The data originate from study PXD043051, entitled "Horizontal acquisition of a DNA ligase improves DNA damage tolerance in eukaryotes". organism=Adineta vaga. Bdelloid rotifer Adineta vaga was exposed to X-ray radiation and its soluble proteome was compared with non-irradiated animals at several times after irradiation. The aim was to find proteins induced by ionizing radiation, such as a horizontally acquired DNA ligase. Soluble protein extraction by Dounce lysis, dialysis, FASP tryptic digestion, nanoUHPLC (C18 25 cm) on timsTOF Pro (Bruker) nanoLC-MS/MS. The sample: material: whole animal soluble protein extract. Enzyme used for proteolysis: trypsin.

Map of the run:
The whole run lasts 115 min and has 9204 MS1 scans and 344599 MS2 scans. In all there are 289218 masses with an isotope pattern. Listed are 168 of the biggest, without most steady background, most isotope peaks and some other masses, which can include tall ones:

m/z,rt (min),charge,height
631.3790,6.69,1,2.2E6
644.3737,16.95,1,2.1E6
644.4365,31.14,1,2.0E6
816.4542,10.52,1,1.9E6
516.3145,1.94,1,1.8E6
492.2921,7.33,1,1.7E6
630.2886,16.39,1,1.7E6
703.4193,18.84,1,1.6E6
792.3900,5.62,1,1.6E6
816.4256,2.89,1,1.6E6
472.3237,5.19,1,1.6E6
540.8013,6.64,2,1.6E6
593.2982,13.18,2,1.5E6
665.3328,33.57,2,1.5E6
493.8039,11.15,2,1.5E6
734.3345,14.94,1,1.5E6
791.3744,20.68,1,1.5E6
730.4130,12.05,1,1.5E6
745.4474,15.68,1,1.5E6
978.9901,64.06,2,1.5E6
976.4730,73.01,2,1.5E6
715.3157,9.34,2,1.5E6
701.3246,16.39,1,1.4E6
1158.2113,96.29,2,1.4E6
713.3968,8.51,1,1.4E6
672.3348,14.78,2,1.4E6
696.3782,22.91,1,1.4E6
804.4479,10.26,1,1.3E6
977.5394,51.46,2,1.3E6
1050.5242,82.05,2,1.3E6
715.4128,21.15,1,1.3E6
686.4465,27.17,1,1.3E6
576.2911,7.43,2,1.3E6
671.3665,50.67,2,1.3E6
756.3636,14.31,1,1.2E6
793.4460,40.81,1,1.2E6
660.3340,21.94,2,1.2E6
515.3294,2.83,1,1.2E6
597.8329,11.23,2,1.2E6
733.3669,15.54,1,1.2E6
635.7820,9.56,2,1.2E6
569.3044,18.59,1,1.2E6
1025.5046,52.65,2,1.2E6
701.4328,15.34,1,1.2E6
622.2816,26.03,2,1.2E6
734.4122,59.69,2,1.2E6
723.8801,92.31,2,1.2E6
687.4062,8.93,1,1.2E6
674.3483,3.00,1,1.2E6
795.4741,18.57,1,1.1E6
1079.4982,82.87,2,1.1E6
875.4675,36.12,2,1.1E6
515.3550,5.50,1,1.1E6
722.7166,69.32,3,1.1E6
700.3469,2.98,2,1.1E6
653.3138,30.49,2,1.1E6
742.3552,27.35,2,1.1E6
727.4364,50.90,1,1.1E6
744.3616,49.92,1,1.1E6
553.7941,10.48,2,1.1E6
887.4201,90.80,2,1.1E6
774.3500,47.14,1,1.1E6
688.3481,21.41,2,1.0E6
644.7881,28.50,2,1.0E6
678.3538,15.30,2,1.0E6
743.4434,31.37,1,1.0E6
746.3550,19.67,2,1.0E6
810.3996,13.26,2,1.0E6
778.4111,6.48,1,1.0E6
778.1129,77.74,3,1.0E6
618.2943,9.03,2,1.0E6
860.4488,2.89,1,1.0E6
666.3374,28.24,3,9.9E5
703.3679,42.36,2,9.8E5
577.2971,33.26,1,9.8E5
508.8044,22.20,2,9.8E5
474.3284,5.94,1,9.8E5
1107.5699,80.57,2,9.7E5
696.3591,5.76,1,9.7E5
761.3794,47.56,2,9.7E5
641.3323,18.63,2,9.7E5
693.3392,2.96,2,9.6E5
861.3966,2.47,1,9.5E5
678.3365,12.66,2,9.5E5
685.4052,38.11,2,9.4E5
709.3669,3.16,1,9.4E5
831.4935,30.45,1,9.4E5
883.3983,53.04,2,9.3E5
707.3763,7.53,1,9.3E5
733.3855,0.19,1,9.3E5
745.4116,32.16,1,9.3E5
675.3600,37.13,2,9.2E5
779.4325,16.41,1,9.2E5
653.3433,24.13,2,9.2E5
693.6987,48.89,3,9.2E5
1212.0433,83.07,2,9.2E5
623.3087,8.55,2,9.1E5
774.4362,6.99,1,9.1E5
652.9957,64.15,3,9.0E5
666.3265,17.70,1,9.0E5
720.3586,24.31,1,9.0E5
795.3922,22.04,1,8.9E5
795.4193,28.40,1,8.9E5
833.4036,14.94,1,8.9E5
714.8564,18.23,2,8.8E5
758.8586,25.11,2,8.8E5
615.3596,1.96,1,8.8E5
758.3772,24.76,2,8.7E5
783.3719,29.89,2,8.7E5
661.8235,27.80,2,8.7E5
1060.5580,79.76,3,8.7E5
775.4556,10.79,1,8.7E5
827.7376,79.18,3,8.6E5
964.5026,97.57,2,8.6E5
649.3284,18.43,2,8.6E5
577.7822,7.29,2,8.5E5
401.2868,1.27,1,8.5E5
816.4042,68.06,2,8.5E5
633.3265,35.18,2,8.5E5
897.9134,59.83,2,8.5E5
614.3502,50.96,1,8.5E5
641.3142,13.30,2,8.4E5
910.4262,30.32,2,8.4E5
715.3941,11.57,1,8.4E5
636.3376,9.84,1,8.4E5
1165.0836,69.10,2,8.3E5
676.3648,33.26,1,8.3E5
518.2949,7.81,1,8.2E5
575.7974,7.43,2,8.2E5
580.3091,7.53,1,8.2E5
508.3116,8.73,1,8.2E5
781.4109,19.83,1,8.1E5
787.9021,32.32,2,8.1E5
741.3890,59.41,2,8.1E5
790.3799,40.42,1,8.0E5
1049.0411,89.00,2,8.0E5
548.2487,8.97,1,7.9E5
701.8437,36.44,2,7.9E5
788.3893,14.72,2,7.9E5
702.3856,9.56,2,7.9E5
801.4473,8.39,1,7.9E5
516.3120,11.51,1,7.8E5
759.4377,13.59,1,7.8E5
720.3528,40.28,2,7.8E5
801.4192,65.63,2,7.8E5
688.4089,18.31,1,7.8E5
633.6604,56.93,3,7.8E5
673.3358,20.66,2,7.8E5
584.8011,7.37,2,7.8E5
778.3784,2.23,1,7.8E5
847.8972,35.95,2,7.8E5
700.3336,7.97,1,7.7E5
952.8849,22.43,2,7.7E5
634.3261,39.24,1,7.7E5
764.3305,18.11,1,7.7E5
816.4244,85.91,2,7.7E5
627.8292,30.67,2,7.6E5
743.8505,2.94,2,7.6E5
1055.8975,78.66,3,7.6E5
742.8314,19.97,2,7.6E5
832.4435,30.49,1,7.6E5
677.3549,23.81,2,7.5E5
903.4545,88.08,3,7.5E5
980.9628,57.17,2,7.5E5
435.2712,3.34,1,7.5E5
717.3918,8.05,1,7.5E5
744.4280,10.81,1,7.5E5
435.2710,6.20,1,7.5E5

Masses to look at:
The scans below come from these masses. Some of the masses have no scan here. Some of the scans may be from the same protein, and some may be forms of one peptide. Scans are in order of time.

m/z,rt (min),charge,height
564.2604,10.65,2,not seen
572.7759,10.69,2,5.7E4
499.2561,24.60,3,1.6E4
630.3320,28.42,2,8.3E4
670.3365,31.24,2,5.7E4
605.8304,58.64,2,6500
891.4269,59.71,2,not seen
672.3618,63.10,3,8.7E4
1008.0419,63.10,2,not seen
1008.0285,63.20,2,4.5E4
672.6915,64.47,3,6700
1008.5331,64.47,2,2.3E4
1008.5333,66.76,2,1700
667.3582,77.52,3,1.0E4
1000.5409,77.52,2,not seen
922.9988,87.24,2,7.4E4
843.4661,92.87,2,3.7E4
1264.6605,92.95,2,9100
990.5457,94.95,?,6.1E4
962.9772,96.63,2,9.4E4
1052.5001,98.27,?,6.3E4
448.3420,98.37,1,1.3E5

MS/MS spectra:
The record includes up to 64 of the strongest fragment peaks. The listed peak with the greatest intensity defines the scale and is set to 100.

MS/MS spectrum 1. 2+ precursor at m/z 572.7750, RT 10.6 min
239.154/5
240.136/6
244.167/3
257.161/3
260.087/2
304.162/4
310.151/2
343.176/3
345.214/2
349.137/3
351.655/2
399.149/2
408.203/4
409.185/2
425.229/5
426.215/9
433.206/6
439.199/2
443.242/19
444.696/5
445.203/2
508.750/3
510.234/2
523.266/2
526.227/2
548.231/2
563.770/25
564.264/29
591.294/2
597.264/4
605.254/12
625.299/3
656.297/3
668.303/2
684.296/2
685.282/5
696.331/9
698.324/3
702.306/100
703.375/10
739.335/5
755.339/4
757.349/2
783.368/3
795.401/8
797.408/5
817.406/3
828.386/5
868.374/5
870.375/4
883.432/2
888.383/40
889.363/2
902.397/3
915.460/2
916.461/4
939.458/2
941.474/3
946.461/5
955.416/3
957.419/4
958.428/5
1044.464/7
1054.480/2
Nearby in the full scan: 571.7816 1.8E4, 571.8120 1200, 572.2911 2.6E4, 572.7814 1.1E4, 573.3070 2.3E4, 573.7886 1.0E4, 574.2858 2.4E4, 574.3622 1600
Peak assignments:
- b2-18, 239.154
- b2-17, 240.136
- b2, 257.161
- y2, 304.162
- y6(2+), 351.655
- int. PGDE, 399.149
- b3-18, 425.229
- b3-17, 426.215
- y3, 433.206
- b3, 443.242
- y7(2+), 444.696
- y8(2+), 508.750
- b4-17, 523.266
- y4, 548.231
- prec-18(2+), 563.770
- prec-17(2+), 564.264
- y5, 605.254
- y6-18, 684.296
- y6-17, 685.282
- y6, 702.306
- y7-18, 870.375
- y7, 888.383
Candidate: QKWPGDEER, probability 99%
Source protein: Alpha-1,4 glucan phosphorylase (EDS130_LOCUS12945, A0A814E4I3, Adineta ricciae)

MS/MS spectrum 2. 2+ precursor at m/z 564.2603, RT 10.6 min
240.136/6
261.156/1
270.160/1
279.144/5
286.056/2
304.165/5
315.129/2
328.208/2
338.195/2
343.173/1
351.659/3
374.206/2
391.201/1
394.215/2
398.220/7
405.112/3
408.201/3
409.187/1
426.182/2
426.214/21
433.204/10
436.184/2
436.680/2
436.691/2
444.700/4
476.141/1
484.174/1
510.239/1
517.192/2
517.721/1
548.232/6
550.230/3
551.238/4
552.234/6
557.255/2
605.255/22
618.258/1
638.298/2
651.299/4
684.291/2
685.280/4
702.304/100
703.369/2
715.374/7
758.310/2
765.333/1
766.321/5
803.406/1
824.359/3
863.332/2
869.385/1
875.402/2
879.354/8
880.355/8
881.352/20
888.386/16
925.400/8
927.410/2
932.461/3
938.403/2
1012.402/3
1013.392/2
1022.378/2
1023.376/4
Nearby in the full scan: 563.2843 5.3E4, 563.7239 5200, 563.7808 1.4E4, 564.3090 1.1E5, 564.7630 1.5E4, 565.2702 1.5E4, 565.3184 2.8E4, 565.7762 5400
Relative to scan 1, this peptide measures about 17.03 Da lighter. The peaks in common include that scan's y2, y3, y4, y5, y6, y6(2+), y7 and y7(2+). Moved by the same mass: scan 1's b2 to 240.136, b3 to 426.214.
Peak assignments:
- b2, 240.136
- y2, 304.165
- y6(2+), 351.659
- a3, 398.220
- b3-18, 408.201
- b3-17, 409.187
- b3, 426.214
- y3, 433.204
- y7-17(2+), 436.184
- y7(2+), 444.700
- y4, 548.232
- y5, 605.255
- y6-18, 684.291
- y6-17, 685.280
- y6, 702.304
- b7, 824.359
- y7, 888.386
Candidate: (-17.03)-QKWPGDEER, probability 99%
Source protein: Alpha-1,4 glucan phosphorylase (EDS130_LOCUS12945, A0A814E4I3, Adineta ricciae)

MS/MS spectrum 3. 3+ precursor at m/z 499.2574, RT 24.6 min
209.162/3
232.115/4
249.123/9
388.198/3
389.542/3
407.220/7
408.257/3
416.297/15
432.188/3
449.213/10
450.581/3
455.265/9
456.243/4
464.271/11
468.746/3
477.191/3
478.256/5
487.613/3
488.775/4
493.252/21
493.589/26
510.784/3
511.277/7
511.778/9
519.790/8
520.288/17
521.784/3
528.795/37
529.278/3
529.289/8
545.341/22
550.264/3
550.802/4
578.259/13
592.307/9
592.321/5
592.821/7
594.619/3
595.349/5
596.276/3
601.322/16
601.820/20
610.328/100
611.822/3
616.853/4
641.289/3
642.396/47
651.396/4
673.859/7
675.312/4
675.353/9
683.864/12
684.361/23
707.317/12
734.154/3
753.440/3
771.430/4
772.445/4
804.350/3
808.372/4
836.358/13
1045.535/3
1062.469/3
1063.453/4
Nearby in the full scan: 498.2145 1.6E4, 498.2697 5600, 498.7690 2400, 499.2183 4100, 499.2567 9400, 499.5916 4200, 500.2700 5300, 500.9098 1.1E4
Peak assignments:
- a2, 249.123
- y9(3+), 407.220
- y3, 416.297
- int. YER, 449.213
- y7-18(2+), 455.265
- y10(3+), 456.243
- y7(2+), 464.271
- prec-18(3+), 493.252
- prec-17(3+), 493.589
- y8-18(2+), 519.790
- y8-17(2+), 520.288
- y8(2+), 528.795
- y4, 545.341
- int. YERE, 578.259
- y9-18(2+), 601.322
- y9-17(2+), 601.820
- y9(2+), 610.328
- y5, 642.396
- y10-17(2+), 675.353
- y10(2+), 683.864
- b5-18, 707.317
- y6-18, 753.440
- y6, 771.430
- b6-18, 836.358
- b8-18, 1062.469
- b8-17, 1063.453
Candidate: EFYEREPELKR, probability 99%
Source protein: Alpha-1,4 glucan phosphorylase (EDS130_LOCUS12945, A0A814E4I3, Adineta ricciae)

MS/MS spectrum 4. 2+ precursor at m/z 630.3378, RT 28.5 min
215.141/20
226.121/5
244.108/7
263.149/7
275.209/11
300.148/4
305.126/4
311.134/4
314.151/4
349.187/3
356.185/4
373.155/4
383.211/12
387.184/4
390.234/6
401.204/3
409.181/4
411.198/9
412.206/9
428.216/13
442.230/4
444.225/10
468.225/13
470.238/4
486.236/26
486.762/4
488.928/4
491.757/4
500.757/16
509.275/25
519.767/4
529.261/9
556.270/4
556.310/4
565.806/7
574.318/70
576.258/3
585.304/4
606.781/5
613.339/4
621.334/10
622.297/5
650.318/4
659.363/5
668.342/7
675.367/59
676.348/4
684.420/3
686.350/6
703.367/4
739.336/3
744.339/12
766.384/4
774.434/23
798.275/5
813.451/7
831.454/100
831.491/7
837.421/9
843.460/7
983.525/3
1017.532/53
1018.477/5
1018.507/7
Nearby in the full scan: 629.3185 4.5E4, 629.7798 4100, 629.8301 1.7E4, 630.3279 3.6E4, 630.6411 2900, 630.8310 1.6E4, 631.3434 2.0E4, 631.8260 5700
Peak assignments:
- a2, 215.141
- int. WG, 244.108
- y2, 275.209
- y3, 390.234
- b3-18, 411.198
- int. PSDK, 428.216
- int. WGVT, 444.225
- b4-18, 468.225
- b4, 486.236
- y9-17(2+), 500.757
- y9(2+), 509.275
- y5-18, 556.310
- y10(2+), 565.806
- y5, 574.318
- b5, 585.304
- prec-18(2+), 621.334
- b6-18, 668.342
- y6, 675.367
- b6, 686.350
- y7, 774.434
- y8-18, 813.451
- y8, 831.454
- y9, 1017.532
Candidate: EIWGVTPSDKK, probability 99%
Source protein: Alpha-1,4 glucan phosphorylase (EDS130_LOCUS12945, A0A814E4I3, Adineta ricciae)

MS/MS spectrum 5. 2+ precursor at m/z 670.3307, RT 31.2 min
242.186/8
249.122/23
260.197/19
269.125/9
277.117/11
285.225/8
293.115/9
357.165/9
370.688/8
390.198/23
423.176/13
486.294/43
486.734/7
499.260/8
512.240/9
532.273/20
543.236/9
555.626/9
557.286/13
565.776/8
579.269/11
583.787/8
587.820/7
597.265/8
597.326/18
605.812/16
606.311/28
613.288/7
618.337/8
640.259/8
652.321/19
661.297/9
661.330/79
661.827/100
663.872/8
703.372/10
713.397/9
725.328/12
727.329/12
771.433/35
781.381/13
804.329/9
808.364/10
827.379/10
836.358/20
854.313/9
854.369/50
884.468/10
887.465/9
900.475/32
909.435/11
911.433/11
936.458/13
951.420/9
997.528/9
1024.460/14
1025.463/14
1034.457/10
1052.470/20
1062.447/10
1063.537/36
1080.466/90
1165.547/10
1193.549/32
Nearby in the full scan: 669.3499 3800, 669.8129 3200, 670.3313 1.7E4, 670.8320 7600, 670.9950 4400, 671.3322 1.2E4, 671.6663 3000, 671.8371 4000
Compared with scan 3, the neutral mass is about 156.10 Da lighter. Moved by the same mass, divided by the ion's charge: scan 3's y3 to 260.197 (y2 here), y5 to 486.294 (y4 here), y9(2+) to 532.273 (y8(2+) here), y10(2+) to 605.812 (y9(2+) here).
Peak assignments:
- y2-18, 242.186
- a2, 249.122
- y2, 260.197
- b2, 277.117
- int. YE, 293.115
- y4, 486.294
- y8(2+), 532.273
- y5-18, 597.326
- y9(2+), 605.812
- prec-18(2+), 661.330
- prec-17(2+), 661.827
- b5, 725.328
- y6, 771.433
- b6-18, 836.358
- b6, 854.369
- y7, 900.475
- b7, 951.420
- a8, 1052.470
- b8-18, 1062.447
- y8, 1063.537
- b8, 1080.466
- a9, 1165.547
- b9, 1193.549
Candidate: EFYEREPELK, probability 99%
Source protein: Alpha-1,4 glucan phosphorylase (EDS130_LOCUS12945, A0A814E4I3, Adineta ricciae)

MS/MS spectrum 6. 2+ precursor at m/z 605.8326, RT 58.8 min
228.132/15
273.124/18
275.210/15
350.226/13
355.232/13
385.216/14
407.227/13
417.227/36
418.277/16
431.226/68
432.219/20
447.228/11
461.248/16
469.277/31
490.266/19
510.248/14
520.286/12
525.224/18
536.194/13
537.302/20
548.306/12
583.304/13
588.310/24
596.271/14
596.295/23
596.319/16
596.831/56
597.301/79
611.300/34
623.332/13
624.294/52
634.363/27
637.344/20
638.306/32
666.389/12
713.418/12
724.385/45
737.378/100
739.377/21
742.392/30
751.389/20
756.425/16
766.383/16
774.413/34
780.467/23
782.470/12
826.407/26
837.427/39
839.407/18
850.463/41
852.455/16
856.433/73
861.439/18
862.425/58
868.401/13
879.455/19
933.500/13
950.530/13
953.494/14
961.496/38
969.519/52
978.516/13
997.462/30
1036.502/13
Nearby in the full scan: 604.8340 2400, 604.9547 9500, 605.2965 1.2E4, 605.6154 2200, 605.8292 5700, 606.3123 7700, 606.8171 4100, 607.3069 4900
Peak assignments:
- b3, 355.232
- b7-18(2+), 431.226
- b4, 469.277
- int. C(+57.02)LHV, 510.248
- int. NC(+57.02)LH, 525.224
- b9-18(2+), 537.302
- prec-18(2+), 596.831
- b5-18, 611.300
- b6-18, 724.385
- b6, 742.392
- y7-17, 839.407
- y7, 856.433
- b7-18, 861.439
- b7-17, 862.425
- b7, 879.455
- a8, 950.530
- b8-17, 961.496
- y8, 969.519
- b8, 978.516
Candidate: QLLNC(+57.02)LHVIT, probability 99%
Source protein: Alpha-1,4 glucan phosphorylase (EDS130_LOCUS12945, A0A814E4I3, Adineta ricciae)

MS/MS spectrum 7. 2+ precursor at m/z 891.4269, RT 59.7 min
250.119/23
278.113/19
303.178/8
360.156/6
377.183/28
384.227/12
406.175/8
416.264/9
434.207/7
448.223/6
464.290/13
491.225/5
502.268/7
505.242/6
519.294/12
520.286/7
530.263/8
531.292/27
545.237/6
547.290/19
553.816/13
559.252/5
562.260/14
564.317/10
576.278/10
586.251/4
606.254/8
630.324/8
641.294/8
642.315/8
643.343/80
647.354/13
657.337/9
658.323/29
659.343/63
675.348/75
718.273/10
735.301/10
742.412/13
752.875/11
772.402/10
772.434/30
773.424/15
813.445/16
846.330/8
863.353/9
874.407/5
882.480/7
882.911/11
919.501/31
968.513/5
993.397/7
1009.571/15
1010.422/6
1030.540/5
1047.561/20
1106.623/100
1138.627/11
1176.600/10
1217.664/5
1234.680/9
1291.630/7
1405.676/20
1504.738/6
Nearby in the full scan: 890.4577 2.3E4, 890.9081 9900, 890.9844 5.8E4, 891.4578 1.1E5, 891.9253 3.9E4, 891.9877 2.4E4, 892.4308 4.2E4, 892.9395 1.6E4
Peak assignments:
- a2, 250.119
- b2, 278.113
- y2, 303.178
- b3-17, 360.156
- b3, 377.183
- b4, 491.225
- b5, 606.254
- b6-17, 718.273
- b6, 735.301
- y12(2+), 752.875
- y6, 772.434
- b7-17, 846.330
- b7, 863.353
- prec-17(2+), 882.911
- y7, 919.501
- b8-17, 993.397
- b8, 1010.422
- y8-17, 1030.540
- y8, 1047.561
- y9, 1176.600
- y10, 1291.630
- y11, 1405.676
- y12, 1504.738
Candidate: NYVNDEQFVRDVQR, probability 99%
Source protein: Alpha-1,4 glucan phosphorylase (EDS130_LOCUS12945, A0A814E4I3, Adineta ricciae)
Apparently also in the isolation window: VGINYQPPVAVPGGDVAK (2+, m/z 890.99): b5 547.290, y7 643.343, b6 675.348, y8 742.412, b7 772.402, y9 813.445, b9 968.513, y11 1009.571, y12 1106.623, b11 1138.627, y13 1234.680

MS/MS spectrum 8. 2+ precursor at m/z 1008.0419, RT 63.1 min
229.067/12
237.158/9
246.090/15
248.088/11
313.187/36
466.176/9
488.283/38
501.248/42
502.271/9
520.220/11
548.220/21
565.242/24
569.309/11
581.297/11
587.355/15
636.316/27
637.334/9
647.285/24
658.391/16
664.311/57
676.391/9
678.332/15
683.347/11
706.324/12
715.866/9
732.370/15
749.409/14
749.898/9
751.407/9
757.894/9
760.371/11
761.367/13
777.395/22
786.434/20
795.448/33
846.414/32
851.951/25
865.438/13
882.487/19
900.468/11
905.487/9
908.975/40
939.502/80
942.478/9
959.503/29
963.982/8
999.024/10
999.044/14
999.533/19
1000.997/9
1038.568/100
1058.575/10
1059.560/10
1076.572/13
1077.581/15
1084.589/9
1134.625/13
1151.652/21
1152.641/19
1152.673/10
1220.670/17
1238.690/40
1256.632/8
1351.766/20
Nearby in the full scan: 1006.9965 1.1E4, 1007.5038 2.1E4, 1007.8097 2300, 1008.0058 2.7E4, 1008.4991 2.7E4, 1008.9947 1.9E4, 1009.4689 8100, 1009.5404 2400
Peak assignments:
- int. NM, 246.090
- b3, 313.187
- int. NMGY, 466.176
- y5, 488.283
- b5, 501.248
- y6, 587.355
- a6, 636.316
- b6-17, 647.285
- y7, 658.391
- b6, 664.311
- y14(2+), 676.391
- y15-17(2+), 749.409
- b7-17, 760.371
- b7, 777.395
- y16(2+), 786.434
- y8, 795.448
- b8-18, 846.414
- y17(2+), 851.951
- y9, 882.487
- y18-17(2+), 900.468
- y18(2+), 908.975
- y10, 939.502
- b9-18, 959.503
- prec-18(2+), 999.044
- prec-17(2+), 999.533
- y11, 1038.568
- b10-18, 1058.575
- b10-17, 1059.560
- b10, 1076.572
- b10+i, 1077.581
- y12-17, 1134.625
- y12, 1151.652
- y13-18, 1220.670
- y13, 1238.690
- y14, 1351.766
Candidate: VVNMGYLSIVGSHAVNGVAK, probability 99%
Source protein: Alpha-1,4 glucan phosphorylase (EDS130_LOCUS12945, A0A814E4I3, Adineta ricciae)

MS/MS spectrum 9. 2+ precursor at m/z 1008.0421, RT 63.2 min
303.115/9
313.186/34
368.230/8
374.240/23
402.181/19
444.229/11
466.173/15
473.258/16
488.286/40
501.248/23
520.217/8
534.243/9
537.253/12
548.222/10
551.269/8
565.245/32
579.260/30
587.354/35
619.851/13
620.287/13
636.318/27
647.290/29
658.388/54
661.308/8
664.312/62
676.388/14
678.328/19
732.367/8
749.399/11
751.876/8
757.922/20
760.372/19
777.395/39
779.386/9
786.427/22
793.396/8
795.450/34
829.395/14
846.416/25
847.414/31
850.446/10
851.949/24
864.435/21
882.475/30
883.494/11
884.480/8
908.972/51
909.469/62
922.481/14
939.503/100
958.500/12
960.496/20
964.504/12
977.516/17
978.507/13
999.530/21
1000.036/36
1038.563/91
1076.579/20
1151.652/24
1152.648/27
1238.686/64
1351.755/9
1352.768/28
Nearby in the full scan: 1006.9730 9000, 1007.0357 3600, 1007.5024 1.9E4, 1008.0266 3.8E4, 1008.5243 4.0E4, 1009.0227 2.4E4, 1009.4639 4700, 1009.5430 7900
The same precursor as scan 8 and at about the same time. The peaks in common include scan 8's y11, y12, y13, y14, y14(2+), y16(2+), y17(2+) and y18(2+).
Peak assignments:
- b3, 313.186
- y4, 374.240
- int. VNMG, 402.181
- b4, 444.229
- int. NMGY, 466.173
- y5, 488.286
- b5, 501.248
- y6, 587.354
- y13(2+), 619.851
- a6, 636.318
- b6-17, 647.290
- y7, 658.388
- b6, 664.312
- y14(2+), 676.388
- y15-17(2+), 749.399
- y15(2+), 757.922
- b7-17, 760.372
- b7, 777.395
- y16(2+), 786.427
- y8, 795.450
- b8-18, 846.416
- b8-17, 847.414
- y17(2+), 851.949
- b8, 864.435
- y9, 882.475
- y18(2+), 908.972
- y18(2+)+i, 909.469
- y10-17, 922.481
- y10, 939.503
- y19(2+), 958.500
- b9-17, 960.496
- b9, 977.516
- prec-17(2+), 999.530
- prec-17(2+)+i, 1000.036
- y11, 1038.563
- b10, 1076.579
- y12, 1151.652
- y12+i, 1152.648
- y13, 1238.686
- y14, 1351.755
Candidate: VVNMGYLSIVGSHAVNGVAK, probability 99%
Source protein: Alpha-1,4 glucan phosphorylase (EDS130_LOCUS12945, A0A814E4I3, Adineta ricciae)

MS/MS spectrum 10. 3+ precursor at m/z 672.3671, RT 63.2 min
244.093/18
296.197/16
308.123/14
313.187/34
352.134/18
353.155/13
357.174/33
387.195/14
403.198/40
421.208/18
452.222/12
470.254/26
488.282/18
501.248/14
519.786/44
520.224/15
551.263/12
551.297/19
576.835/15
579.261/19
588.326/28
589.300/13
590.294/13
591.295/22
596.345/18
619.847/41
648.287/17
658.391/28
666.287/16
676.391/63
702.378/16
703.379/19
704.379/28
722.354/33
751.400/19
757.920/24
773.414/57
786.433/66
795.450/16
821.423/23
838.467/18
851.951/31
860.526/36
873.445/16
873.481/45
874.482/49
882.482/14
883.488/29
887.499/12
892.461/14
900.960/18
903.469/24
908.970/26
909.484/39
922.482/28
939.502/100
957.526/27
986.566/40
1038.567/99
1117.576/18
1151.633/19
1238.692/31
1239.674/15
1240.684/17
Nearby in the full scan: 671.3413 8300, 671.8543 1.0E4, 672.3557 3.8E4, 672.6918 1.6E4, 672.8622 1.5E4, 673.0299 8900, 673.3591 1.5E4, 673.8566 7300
The same neutral mass as scan 9, in a different charge state and at about the same time. Shared peaks include that scan's y11, y13, y13(2+), y14(2+), y15(2+), y16(2+), y17(2+) and y18(2+).
Peak assignments:
- b3, 313.187
- int. MGY, 352.134
- int. GSHA, 353.155
- int. GYLS, 421.208
- y10(2+), 470.254
- y5, 488.282
- b5, 501.248
- y11(2+), 519.786
- y13(2+), 619.847
- y7, 658.391
- y14(2+), 676.391
- y15(2+), 757.920
- y16(2+), 786.433
- y8, 795.450
- b16(2+), 821.423
- y17(2+), 851.951
- y9, 882.482
- y18(2+), 908.970
- y10-17, 922.482
- y10, 939.502
- y11, 1038.567
- y13, 1238.692
Candidate: VVNMGYLSIVGSHAVNGVAK, probability 99%
Source protein: Alpha-1,4 glucan phosphorylase (EDS130_LOCUS12945, A0A814E4I3, Adineta ricciae)

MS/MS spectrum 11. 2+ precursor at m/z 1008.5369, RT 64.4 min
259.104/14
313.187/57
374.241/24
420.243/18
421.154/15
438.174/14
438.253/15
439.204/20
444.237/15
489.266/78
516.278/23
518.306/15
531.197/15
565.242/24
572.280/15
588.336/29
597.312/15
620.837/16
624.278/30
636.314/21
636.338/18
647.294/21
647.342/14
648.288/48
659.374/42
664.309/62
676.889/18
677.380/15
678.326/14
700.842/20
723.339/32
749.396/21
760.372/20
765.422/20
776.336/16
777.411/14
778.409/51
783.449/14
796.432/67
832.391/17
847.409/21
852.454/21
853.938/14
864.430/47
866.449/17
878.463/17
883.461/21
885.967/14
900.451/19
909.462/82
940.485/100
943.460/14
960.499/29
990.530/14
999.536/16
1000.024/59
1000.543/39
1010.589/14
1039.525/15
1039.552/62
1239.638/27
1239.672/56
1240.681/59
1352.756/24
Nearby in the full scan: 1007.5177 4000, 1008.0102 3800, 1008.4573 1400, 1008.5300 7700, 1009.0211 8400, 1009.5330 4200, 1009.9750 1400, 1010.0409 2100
Against scan 10, the neutral mass is about 0.98 Da heavier. Shared peaks include scan 10's b3. Shifted by that mass: scan 10's y5 to 489.266, y7 to 659.374, y8 to 796.432, y9 to 883.461, y10 to 940.485.
Peak assignments:
- b3, 313.187
- y4, 374.241
- y5, 489.266
- y6, 588.336
- a6, 636.314
- b6-17, 647.294
- y7, 659.374
- b6, 664.309
- y14(2+), 676.889
- b7-17, 760.372
- y16-17(2+), 778.409
- y8, 796.432
- b8-17, 847.409
- y17(2+), 852.454
- b8, 864.430
- y9, 883.461
- y18-18(2+), 900.451
- y18(2+), 909.462
- y10, 940.485
- b9-17, 960.499
- prec-18(2+), 999.536
- prec-17(2+), 1000.024
- y11, 1039.552
- y13, 1239.672
- y13+i, 1240.681
- y14, 1352.756
Candidate: VVNMGYLSIVGSHAVN(+0.98)GVAK, probability 98%
Source protein: Alpha-1,4 glucan phosphorylase (EDS130_LOCUS12945, A0A814E4I3, Adineta ricciae)

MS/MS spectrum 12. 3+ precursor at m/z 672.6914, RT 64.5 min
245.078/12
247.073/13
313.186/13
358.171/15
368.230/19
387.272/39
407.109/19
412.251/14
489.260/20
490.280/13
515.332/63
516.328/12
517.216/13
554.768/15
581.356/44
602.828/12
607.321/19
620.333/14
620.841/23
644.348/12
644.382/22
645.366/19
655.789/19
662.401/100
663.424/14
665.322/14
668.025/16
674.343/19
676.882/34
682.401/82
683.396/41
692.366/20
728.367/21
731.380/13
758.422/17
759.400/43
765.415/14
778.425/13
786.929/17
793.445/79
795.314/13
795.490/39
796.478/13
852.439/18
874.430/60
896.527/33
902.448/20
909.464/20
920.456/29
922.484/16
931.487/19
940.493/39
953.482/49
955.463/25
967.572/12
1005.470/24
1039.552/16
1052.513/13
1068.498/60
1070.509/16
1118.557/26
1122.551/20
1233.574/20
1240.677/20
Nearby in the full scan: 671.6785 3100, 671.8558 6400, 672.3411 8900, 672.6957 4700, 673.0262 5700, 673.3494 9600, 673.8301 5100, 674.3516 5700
Same neutral mass as scan 11, in a different charge state and at about the same time. The peaks in common include scan 11's b3, y5, y10, y11, y14(2+), y17(2+) and y18(2+).
Peak assignments:
- b3, 313.186
- y5, 489.260
- y13(2+), 620.333
- y14(2+), 676.882
- y15(2+), 758.422
- b7-18, 759.400
- y16-17(2+), 778.425
- y16(2+), 786.929
- y17(2+), 852.439
- y18(2+), 909.464
- y10-18, 922.484
- y10, 940.493
- y11, 1039.552
Candidate: VVNMGYLSIVGSHAVN(+0.98)GVAK, probability 85%
Source protein: Alpha-1,4 glucan phosphorylase (EDS130_LOCUS12945, A0A814E4I3, Adineta ricciae)

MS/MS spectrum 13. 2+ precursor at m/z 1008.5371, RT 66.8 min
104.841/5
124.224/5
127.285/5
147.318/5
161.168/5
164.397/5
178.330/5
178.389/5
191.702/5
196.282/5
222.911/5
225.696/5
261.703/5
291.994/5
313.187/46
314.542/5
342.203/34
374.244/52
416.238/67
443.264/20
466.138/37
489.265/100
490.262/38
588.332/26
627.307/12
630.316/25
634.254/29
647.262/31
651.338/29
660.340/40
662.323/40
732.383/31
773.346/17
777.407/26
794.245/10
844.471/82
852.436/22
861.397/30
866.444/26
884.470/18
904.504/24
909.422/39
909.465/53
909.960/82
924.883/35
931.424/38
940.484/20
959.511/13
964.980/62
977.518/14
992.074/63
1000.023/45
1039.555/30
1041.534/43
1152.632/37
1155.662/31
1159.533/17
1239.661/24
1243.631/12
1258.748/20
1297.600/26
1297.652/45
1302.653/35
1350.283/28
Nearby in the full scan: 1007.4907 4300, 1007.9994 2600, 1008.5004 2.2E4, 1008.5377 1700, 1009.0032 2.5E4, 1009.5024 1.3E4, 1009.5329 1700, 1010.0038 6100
Same precursor as scan 11, but 2 min later. Shared peaks include that scan's y4, y5, y6, y10, y11, y13, y17(2+) and y18(2+).
Peak assignments:
- b3, 313.187
- y4, 374.244
- y5, 489.265
- y6, 588.332
- b7, 777.407
- y17(2+), 852.436
- y9-17, 866.444
- y18(2+), 909.465
- y18(2+)+i, 909.960
- y10, 940.484
- b9-18, 959.511
- b9, 977.518
- prec-17(2+), 1000.023
- y11, 1039.555
- y12, 1152.632
- y13, 1239.661
Candidate: VVNMGYLSIVGSHAVN(+0.98)GVAK, probability 90%
Source protein: Alpha-1,4 glucan phosphorylase (EDS130_LOCUS12945, A0A814E4I3, Adineta ricciae)

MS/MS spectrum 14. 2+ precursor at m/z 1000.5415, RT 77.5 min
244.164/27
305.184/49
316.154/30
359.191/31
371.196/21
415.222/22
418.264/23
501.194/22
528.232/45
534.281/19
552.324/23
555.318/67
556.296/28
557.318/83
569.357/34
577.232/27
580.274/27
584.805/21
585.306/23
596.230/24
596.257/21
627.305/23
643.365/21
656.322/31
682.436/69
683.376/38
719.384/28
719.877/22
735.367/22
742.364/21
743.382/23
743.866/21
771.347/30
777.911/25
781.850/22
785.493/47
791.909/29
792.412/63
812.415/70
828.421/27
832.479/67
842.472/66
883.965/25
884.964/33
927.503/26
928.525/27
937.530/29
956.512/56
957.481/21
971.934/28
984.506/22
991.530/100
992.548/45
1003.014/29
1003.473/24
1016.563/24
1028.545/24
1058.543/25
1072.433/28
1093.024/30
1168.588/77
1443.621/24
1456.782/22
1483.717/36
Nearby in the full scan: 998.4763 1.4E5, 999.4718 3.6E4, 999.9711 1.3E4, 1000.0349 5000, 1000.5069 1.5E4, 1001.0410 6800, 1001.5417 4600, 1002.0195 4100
Peak assignments:
- y3, 305.184
- y4, 418.264
- int. PDLSD, 528.232
- b4-17, 552.324
- b4, 569.357
- b9(2+), 584.805
- b9(2+)+i, 585.306
- b5, 682.436
- y7, 719.384
- b12(2+), 742.364
- b13(2+), 791.909
- y8, 832.479
- b6, 842.472
- b15(2+), 883.965
- b7, 956.512
- prec-18(2+), 991.530
- b9, 1168.588
- b12, 1483.717
Candidate: R(+14.02)WVLLC(+57.02)NPDLSDVIASK, probability 85%
Source protein: Alpha-1,4 glucan phosphorylase (EDS130_LOCUS12945, A0A814E4I3, Adineta ricciae)

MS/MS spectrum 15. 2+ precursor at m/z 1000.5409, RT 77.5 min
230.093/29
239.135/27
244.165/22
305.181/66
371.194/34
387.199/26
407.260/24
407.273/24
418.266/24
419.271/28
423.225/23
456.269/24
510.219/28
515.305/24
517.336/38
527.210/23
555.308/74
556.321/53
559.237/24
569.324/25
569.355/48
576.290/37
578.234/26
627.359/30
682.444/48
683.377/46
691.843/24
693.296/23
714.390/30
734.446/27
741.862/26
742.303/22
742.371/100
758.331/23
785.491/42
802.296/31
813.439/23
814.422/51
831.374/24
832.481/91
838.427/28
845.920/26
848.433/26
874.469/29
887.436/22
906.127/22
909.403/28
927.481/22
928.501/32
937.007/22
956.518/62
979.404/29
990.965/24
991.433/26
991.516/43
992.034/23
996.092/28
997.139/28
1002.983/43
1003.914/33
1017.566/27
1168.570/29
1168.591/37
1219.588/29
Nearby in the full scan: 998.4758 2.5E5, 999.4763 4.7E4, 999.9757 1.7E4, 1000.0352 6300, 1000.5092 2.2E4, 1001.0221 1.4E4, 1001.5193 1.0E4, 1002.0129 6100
Same precursor as scan 14 and at about the same time. Recurring here: scan 14's b4, b5, b7, b9, b12(2+), y3, y4 and y8.
Peak assignments:
- y3, 305.181
- y4, 418.266
- b3, 456.269
- y5, 517.336
- b4, 569.355
- b9-17(2+), 576.290
- b5, 682.444
- b12(2+), 742.371
- y15-18(2+), 813.439
- y8, 832.481
- b14(2+), 848.433
- b16(2+), 927.481
- b7, 956.518
- prec-18(2+), 991.516
- prec-17(2+), 992.034
- b9, 1168.591
Candidate: R(+14.02)WVLLC(+57.02)NPDLSDVIASK, probability 85%
Source protein: Alpha-1,4 glucan phosphorylase (EDS130_LOCUS12945, A0A814E4I3, Adineta ricciae)

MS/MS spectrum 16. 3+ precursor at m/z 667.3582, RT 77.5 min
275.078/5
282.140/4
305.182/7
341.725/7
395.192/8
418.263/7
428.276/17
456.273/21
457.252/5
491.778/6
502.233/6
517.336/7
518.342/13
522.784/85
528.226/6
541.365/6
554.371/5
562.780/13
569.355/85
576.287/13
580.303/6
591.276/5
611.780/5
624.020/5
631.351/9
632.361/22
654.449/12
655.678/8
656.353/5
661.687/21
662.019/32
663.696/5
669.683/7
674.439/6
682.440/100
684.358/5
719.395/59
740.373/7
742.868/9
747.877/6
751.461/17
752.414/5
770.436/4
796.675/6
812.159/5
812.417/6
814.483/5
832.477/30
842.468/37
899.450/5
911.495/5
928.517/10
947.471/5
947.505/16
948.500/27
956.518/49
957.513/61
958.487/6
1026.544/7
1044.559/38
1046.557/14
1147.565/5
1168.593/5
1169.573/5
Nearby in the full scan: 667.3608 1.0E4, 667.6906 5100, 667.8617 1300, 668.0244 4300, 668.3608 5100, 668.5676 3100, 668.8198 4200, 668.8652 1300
The same neutral mass as scan 15, at another charge and at about the same time. Shared peaks include that scan's b4, b5, b7, b9, y3, y4, y5 and y8.
Peak assignments:
- int. C(+57.02)N, 275.078
- y3, 305.182
- b5(2+), 341.725
- y4, 418.263
- a3, 428.276
- b3, 456.273
- y5, 517.336
- y10(2+), 522.784
- a4, 541.365
- b4, 569.355
- b9-17(2+), 576.287
- y6, 632.361
- a5, 654.449
- prec-17(3+), 661.687
- prec-17(3+)+i, 662.019
- b5, 682.440
- y7, 719.395
- y8, 832.477
- b6, 842.468
- a7, 928.517
- y9, 947.505
- b7, 956.518
- y10-18, 1026.544
- y10, 1044.559
- b9, 1168.593
Candidate: R(+14.02)WVLLC(+57.02)NPDLSDVIASK, probability 85%
Source protein: Alpha-1,4 glucan phosphorylase (EDS130_LOCUS12945, A0A814E4I3, Adineta ricciae)

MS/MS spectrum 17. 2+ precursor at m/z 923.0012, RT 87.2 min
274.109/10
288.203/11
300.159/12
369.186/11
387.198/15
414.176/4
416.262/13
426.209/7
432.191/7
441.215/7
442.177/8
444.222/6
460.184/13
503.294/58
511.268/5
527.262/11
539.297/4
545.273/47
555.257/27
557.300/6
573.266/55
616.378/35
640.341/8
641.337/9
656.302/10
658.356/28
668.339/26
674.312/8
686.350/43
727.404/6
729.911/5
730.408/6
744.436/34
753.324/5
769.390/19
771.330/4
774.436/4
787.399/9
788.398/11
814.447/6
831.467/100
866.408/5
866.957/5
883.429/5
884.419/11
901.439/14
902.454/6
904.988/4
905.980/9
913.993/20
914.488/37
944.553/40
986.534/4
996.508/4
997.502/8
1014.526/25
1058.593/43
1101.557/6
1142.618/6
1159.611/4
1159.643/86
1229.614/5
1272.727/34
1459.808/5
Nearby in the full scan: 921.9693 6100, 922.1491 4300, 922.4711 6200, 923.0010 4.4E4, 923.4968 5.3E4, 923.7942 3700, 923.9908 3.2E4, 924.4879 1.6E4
Peak assignments:
- y2, 288.203
- b3, 300.159
- y3, 416.262
- int. GESW, 460.184
- y4, 503.294
- a5, 545.273
- b5-18, 555.257
- b5, 573.266
- y5, 616.378
- a6, 658.356
- b6-18, 668.339
- b6, 686.350
- y6-17, 727.404
- y12(2+), 729.911
- y12(2+)+i, 730.408
- y6, 744.436
- b7-18, 769.390
- b7, 787.399
- y7-17, 814.447
- y7, 831.467
- b8-18, 883.429
- b8-17, 884.419
- b8, 901.439
- prec-18(2+), 913.993
- prec-17(2+), 914.488
- y8, 944.553
- a9, 986.534
- b9-18, 996.508
- b9-17, 997.502
- b9, 1014.526
- y9, 1058.593
- b10, 1101.557
- y10-17, 1142.618
- y10, 1159.643
- b11, 1229.614
- y11, 1272.727
Candidate: IGESWITNLSQLSQLR, probability 99%
Source protein: Alpha-1,4 glucan phosphorylase (EDS130_LOCUS12945, A0A814E4I3, Adineta ricciae)

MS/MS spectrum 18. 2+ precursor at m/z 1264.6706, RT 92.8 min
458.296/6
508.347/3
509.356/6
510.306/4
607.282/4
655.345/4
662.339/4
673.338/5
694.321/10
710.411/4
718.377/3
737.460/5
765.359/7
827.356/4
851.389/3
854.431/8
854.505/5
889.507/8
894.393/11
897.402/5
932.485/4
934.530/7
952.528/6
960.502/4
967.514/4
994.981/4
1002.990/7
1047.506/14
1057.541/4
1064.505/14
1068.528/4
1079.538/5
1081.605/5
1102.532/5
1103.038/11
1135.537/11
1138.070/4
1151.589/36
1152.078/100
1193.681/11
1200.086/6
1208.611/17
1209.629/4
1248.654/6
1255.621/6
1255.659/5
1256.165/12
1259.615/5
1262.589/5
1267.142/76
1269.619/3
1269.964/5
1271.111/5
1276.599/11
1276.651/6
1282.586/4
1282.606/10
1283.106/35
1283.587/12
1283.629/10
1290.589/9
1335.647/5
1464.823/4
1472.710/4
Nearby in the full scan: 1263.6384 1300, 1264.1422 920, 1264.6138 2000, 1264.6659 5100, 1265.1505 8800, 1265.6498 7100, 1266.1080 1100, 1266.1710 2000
Peak assignments:
- b5, 508.347
- y6, 607.282
- y7, 694.321
- y8, 765.359
- y9, 894.393
- b9-18, 934.530
- b9, 952.528
- y11, 1064.505
- y22(2+), 1103.038
- y12, 1135.537
- y23(2+), 1151.589
- b11, 1193.681
- prec-18(2+), 1255.659
- prec-17(2+), 1256.165
- y14, 1335.647
- b14, 1464.823
Candidate: IIPAIDLSEQISLAGLEASGTGNMK, probability 90%
Source protein: Alpha-1,4 glucan phosphorylase (EDS130_LOCUS12945, A0A814E4I3, Adineta ricciae)

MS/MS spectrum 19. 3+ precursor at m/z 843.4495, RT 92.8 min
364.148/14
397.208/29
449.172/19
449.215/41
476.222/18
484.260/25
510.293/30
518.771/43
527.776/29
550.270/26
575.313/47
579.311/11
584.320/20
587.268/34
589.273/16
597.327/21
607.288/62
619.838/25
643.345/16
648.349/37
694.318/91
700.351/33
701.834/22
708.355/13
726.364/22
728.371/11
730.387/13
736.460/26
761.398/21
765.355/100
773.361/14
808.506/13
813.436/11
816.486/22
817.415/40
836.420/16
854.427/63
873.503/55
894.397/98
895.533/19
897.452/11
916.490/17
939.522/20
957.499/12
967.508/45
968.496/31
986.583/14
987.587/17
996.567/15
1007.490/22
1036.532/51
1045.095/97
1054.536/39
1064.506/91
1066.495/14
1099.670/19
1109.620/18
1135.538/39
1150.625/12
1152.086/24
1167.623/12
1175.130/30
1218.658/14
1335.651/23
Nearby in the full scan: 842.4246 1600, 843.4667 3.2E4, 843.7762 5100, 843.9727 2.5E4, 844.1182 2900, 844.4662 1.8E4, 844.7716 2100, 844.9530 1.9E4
Same neutral mass as scan 18, in a different charge state and at about the same time. Recurring here: that scan's y6, y7, y8, y9, y11, y12 and y14.
Peak assignments:
- int. PAID, 397.208
- y4, 449.215
- int. PAIDL, 510.293
- y5, 550.270
- y6-18, 589.273
- int. PAIDLS, 597.327
- y6, 607.288
- y7, 694.318
- b7, 736.460
- y8, 765.355
- y9, 894.397
- y10, 1007.490
- y11, 1064.506
- y12, 1135.538
- y14, 1335.651
Candidate: IIPAIDLSEQISLAGLEASGTGNMK, probability 90%
Source protein: Alpha-1,4 glucan phosphorylase (EDS130_LOCUS12945, A0A814E4I3, Adineta ricciae)
Apparently also in the isolation window: ISEEQLIGLLEQVSK (2+, m/z 843.47): b5 587.268, b6 700.351, b7 813.436, y7 816.486, y8 873.503, y9 986.583, y10 1099.670

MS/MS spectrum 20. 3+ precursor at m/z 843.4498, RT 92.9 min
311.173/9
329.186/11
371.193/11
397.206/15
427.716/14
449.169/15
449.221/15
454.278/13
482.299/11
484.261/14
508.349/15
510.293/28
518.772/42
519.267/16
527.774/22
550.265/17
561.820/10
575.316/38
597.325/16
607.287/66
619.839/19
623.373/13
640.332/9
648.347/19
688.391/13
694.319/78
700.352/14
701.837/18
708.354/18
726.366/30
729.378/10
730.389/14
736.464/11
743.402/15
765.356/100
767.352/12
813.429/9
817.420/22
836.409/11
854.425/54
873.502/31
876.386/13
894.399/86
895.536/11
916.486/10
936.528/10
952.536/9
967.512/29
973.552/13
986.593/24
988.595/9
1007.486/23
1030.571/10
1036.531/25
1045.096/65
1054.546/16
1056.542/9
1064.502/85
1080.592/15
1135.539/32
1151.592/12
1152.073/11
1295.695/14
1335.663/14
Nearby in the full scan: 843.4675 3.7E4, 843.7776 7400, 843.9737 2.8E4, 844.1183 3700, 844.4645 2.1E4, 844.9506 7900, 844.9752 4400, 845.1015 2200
The same precursor as scan 19 and at about the same time. The peaks in common include scan 19's y6, y7, y8, y9, y10, y11, y12 and y14.
Peak assignments:
- int. EQI, 371.193
- int. PAID, 397.206
- y4, 449.221
- b5, 508.349
- int. PAIDL, 510.293
- y5, 550.265
- int. PAIDLS, 597.325
- y6, 607.287
- b6, 623.373
- y7, 694.319
- b7, 736.464
- y8, 765.356
- y9-18, 876.386
- y9, 894.399
- b9, 952.536
- y10, 1007.486
- y11, 1064.502
- b10, 1080.592
- y12, 1135.539
- y23(2+), 1151.592
- y14, 1335.663
Candidate: IIPAIDLSEQISLAGLEASGTGNMK, probability 99%
Source protein: Alpha-1,4 glucan phosphorylase (EDS130_LOCUS12945, A0A814E4I3, Adineta ricciae)

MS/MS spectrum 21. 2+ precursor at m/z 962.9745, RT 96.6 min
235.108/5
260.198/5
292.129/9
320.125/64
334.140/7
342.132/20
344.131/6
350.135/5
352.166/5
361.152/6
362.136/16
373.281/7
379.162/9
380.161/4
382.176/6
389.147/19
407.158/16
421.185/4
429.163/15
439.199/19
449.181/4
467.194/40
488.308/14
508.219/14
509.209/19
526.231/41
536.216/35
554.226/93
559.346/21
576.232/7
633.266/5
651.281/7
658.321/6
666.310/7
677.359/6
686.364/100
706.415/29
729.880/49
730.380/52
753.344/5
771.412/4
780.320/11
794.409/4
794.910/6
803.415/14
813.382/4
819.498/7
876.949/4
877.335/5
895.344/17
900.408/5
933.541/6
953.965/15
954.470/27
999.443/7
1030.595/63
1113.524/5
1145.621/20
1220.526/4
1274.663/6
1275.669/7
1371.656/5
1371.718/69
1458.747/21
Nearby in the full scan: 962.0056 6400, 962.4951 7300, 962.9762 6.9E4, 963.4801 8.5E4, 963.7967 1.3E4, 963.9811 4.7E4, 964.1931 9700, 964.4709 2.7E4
Peak assignments:
- int. FS, 235.108
- y2, 260.198
- a3, 292.129
- b3, 320.125
- int. FAD, 334.140
- int. PED, 342.132
- int. GFF, 352.166
- y3, 373.281
- int. FFS, 382.176
- int. SPED, 429.163
- a4, 439.199
- b4-18, 449.181
- b4, 467.194
- y4, 488.308
- a5, 526.231
- b5-18, 536.216
- b5, 554.226
- y5, 559.346
- b6-18, 633.266
- b6, 651.281
- int. PNLFAD, 658.321
- int. PEDPNL, 666.310
- y12-18(2+), 677.359
- y12(2+), 686.364
- y6, 706.415
- y13(2+), 729.880
- y13(2+)+i, 730.380
- b7, 780.320
- y14-18(2+), 794.409
- y14-18(2+)+i, 794.910
- y14(2+), 803.415
- y7, 819.498
- y15(2+), 876.949
- b8-18, 877.335
- b8, 895.344
- y8, 933.541
- prec-18(2+), 953.965
- prec-18(2+)+i, 954.470
- y9, 1030.595
- y10, 1145.621
- y11, 1274.663
- y11+i, 1275.669
- y12, 1371.718
- y13, 1458.747
Candidate: DGFFSPEDPNLFADIIK, probability 50% / DGFFSPEDPNIFADIIK, probability 50%
Source protein: Alpha-1,4 glucan phosphorylase (EDS130_LOCUS12945, A0A814E4I3, Adineta ricciae)

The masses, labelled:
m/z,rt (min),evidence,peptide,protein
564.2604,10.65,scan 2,(-17.03)-QKWPGDEER,"Alpha-1,4 glucan phosphorylase (A0A814E4I3)"
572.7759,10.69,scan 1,QKWPGDEER,"Alpha-1,4 glucan phosphorylase (A0A814E4I3)"
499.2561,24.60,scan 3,EFYEREPELKR,"Alpha-1,4 glucan phosphorylase (A0A814E4I3)"
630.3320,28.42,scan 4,EIWGVTPSDKK,"Alpha-1,4 glucan phosphorylase (A0A814E4I3)"
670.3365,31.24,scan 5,EFYEREPELK,"Alpha-1,4 glucan phosphorylase (A0A814E4I3)"
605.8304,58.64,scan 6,QLLNC(+57.02)LHVIT,"Alpha-1,4 glucan phosphorylase (A0A814E4I3)"
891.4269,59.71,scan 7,NYVNDEQFVRDVQR,"Alpha-1,4 glucan phosphorylase (A0A814E4I3)"
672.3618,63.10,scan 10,VVNMGYLSIVGSHAVNGVAK,"Alpha-1,4 glucan phosphorylase (A0A814E4I3)"
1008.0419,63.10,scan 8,VVNMGYLSIVGSHAVNGVAK,"Alpha-1,4 glucan phosphorylase (A0A814E4I3)"
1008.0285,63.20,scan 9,VVNMGYLSIVGSHAVNGVAK,"Alpha-1,4 glucan phosphorylase (A0A814E4I3)"
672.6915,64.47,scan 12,VVNMGYLSIVGSHAVN(+0.98)GVAK,"Alpha-1,4 glucan phosphorylase (A0A814E4I3)"
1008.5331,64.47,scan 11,VVNMGYLSIVGSHAVN(+0.98)GVAK,"Alpha-1,4 glucan phosphorylase (A0A814E4I3)"
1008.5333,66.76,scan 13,VVNMGYLSIVGSHAVN(+0.98)GVAK,"Alpha-1,4 glucan phosphorylase (A0A814E4I3)"
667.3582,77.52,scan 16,R(+14.02)WVLLC(+57.02)NPDLSDVIASK,"Alpha-1,4 glucan phosphorylase (A0A814E4I3)"
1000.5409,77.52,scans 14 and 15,R(+14.02)WVLLC(+57.02)NPDLSDVIASK,"Alpha-1,4 glucan phosphorylase (A0A814E4I3)"
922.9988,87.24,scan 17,IGESWITNLSQLSQLR,"Alpha-1,4 glucan phosphorylase (A0A814E4I3)"
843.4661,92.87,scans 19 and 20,IIPAIDLSEQISLAGLEASGTGNMK,"Alpha-1,4 glucan phosphorylase (A0A814E4I3)"
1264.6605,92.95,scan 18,IIPAIDLSEQISLAGLEASGTGNMK,"Alpha-1,4 glucan phosphorylase (A0A814E4I3)"
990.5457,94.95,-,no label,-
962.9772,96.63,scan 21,DGFFSPEDPNLFADIIK (I or L uncertain),"Alpha-1,4 glucan phosphorylase (A0A814E4I3)"
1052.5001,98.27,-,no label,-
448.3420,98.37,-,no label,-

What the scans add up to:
- Scans 1, 2, 3, 4, 5, 6, 7, 8, 9, 10, 11, 12, 13, 14, 15, 16, 17, 18, 19, 20 and 21: 11 peptides of Alpha-1,4 glucan phosphorylase (EDS130_LOCUS12945, A0A814E4I3, Adineta ricciae). These scans cover residues 473-481, 494-513, 546-592, 632-641, 712-736, 786-796, 803-819 and 880-890 of its 920 residues.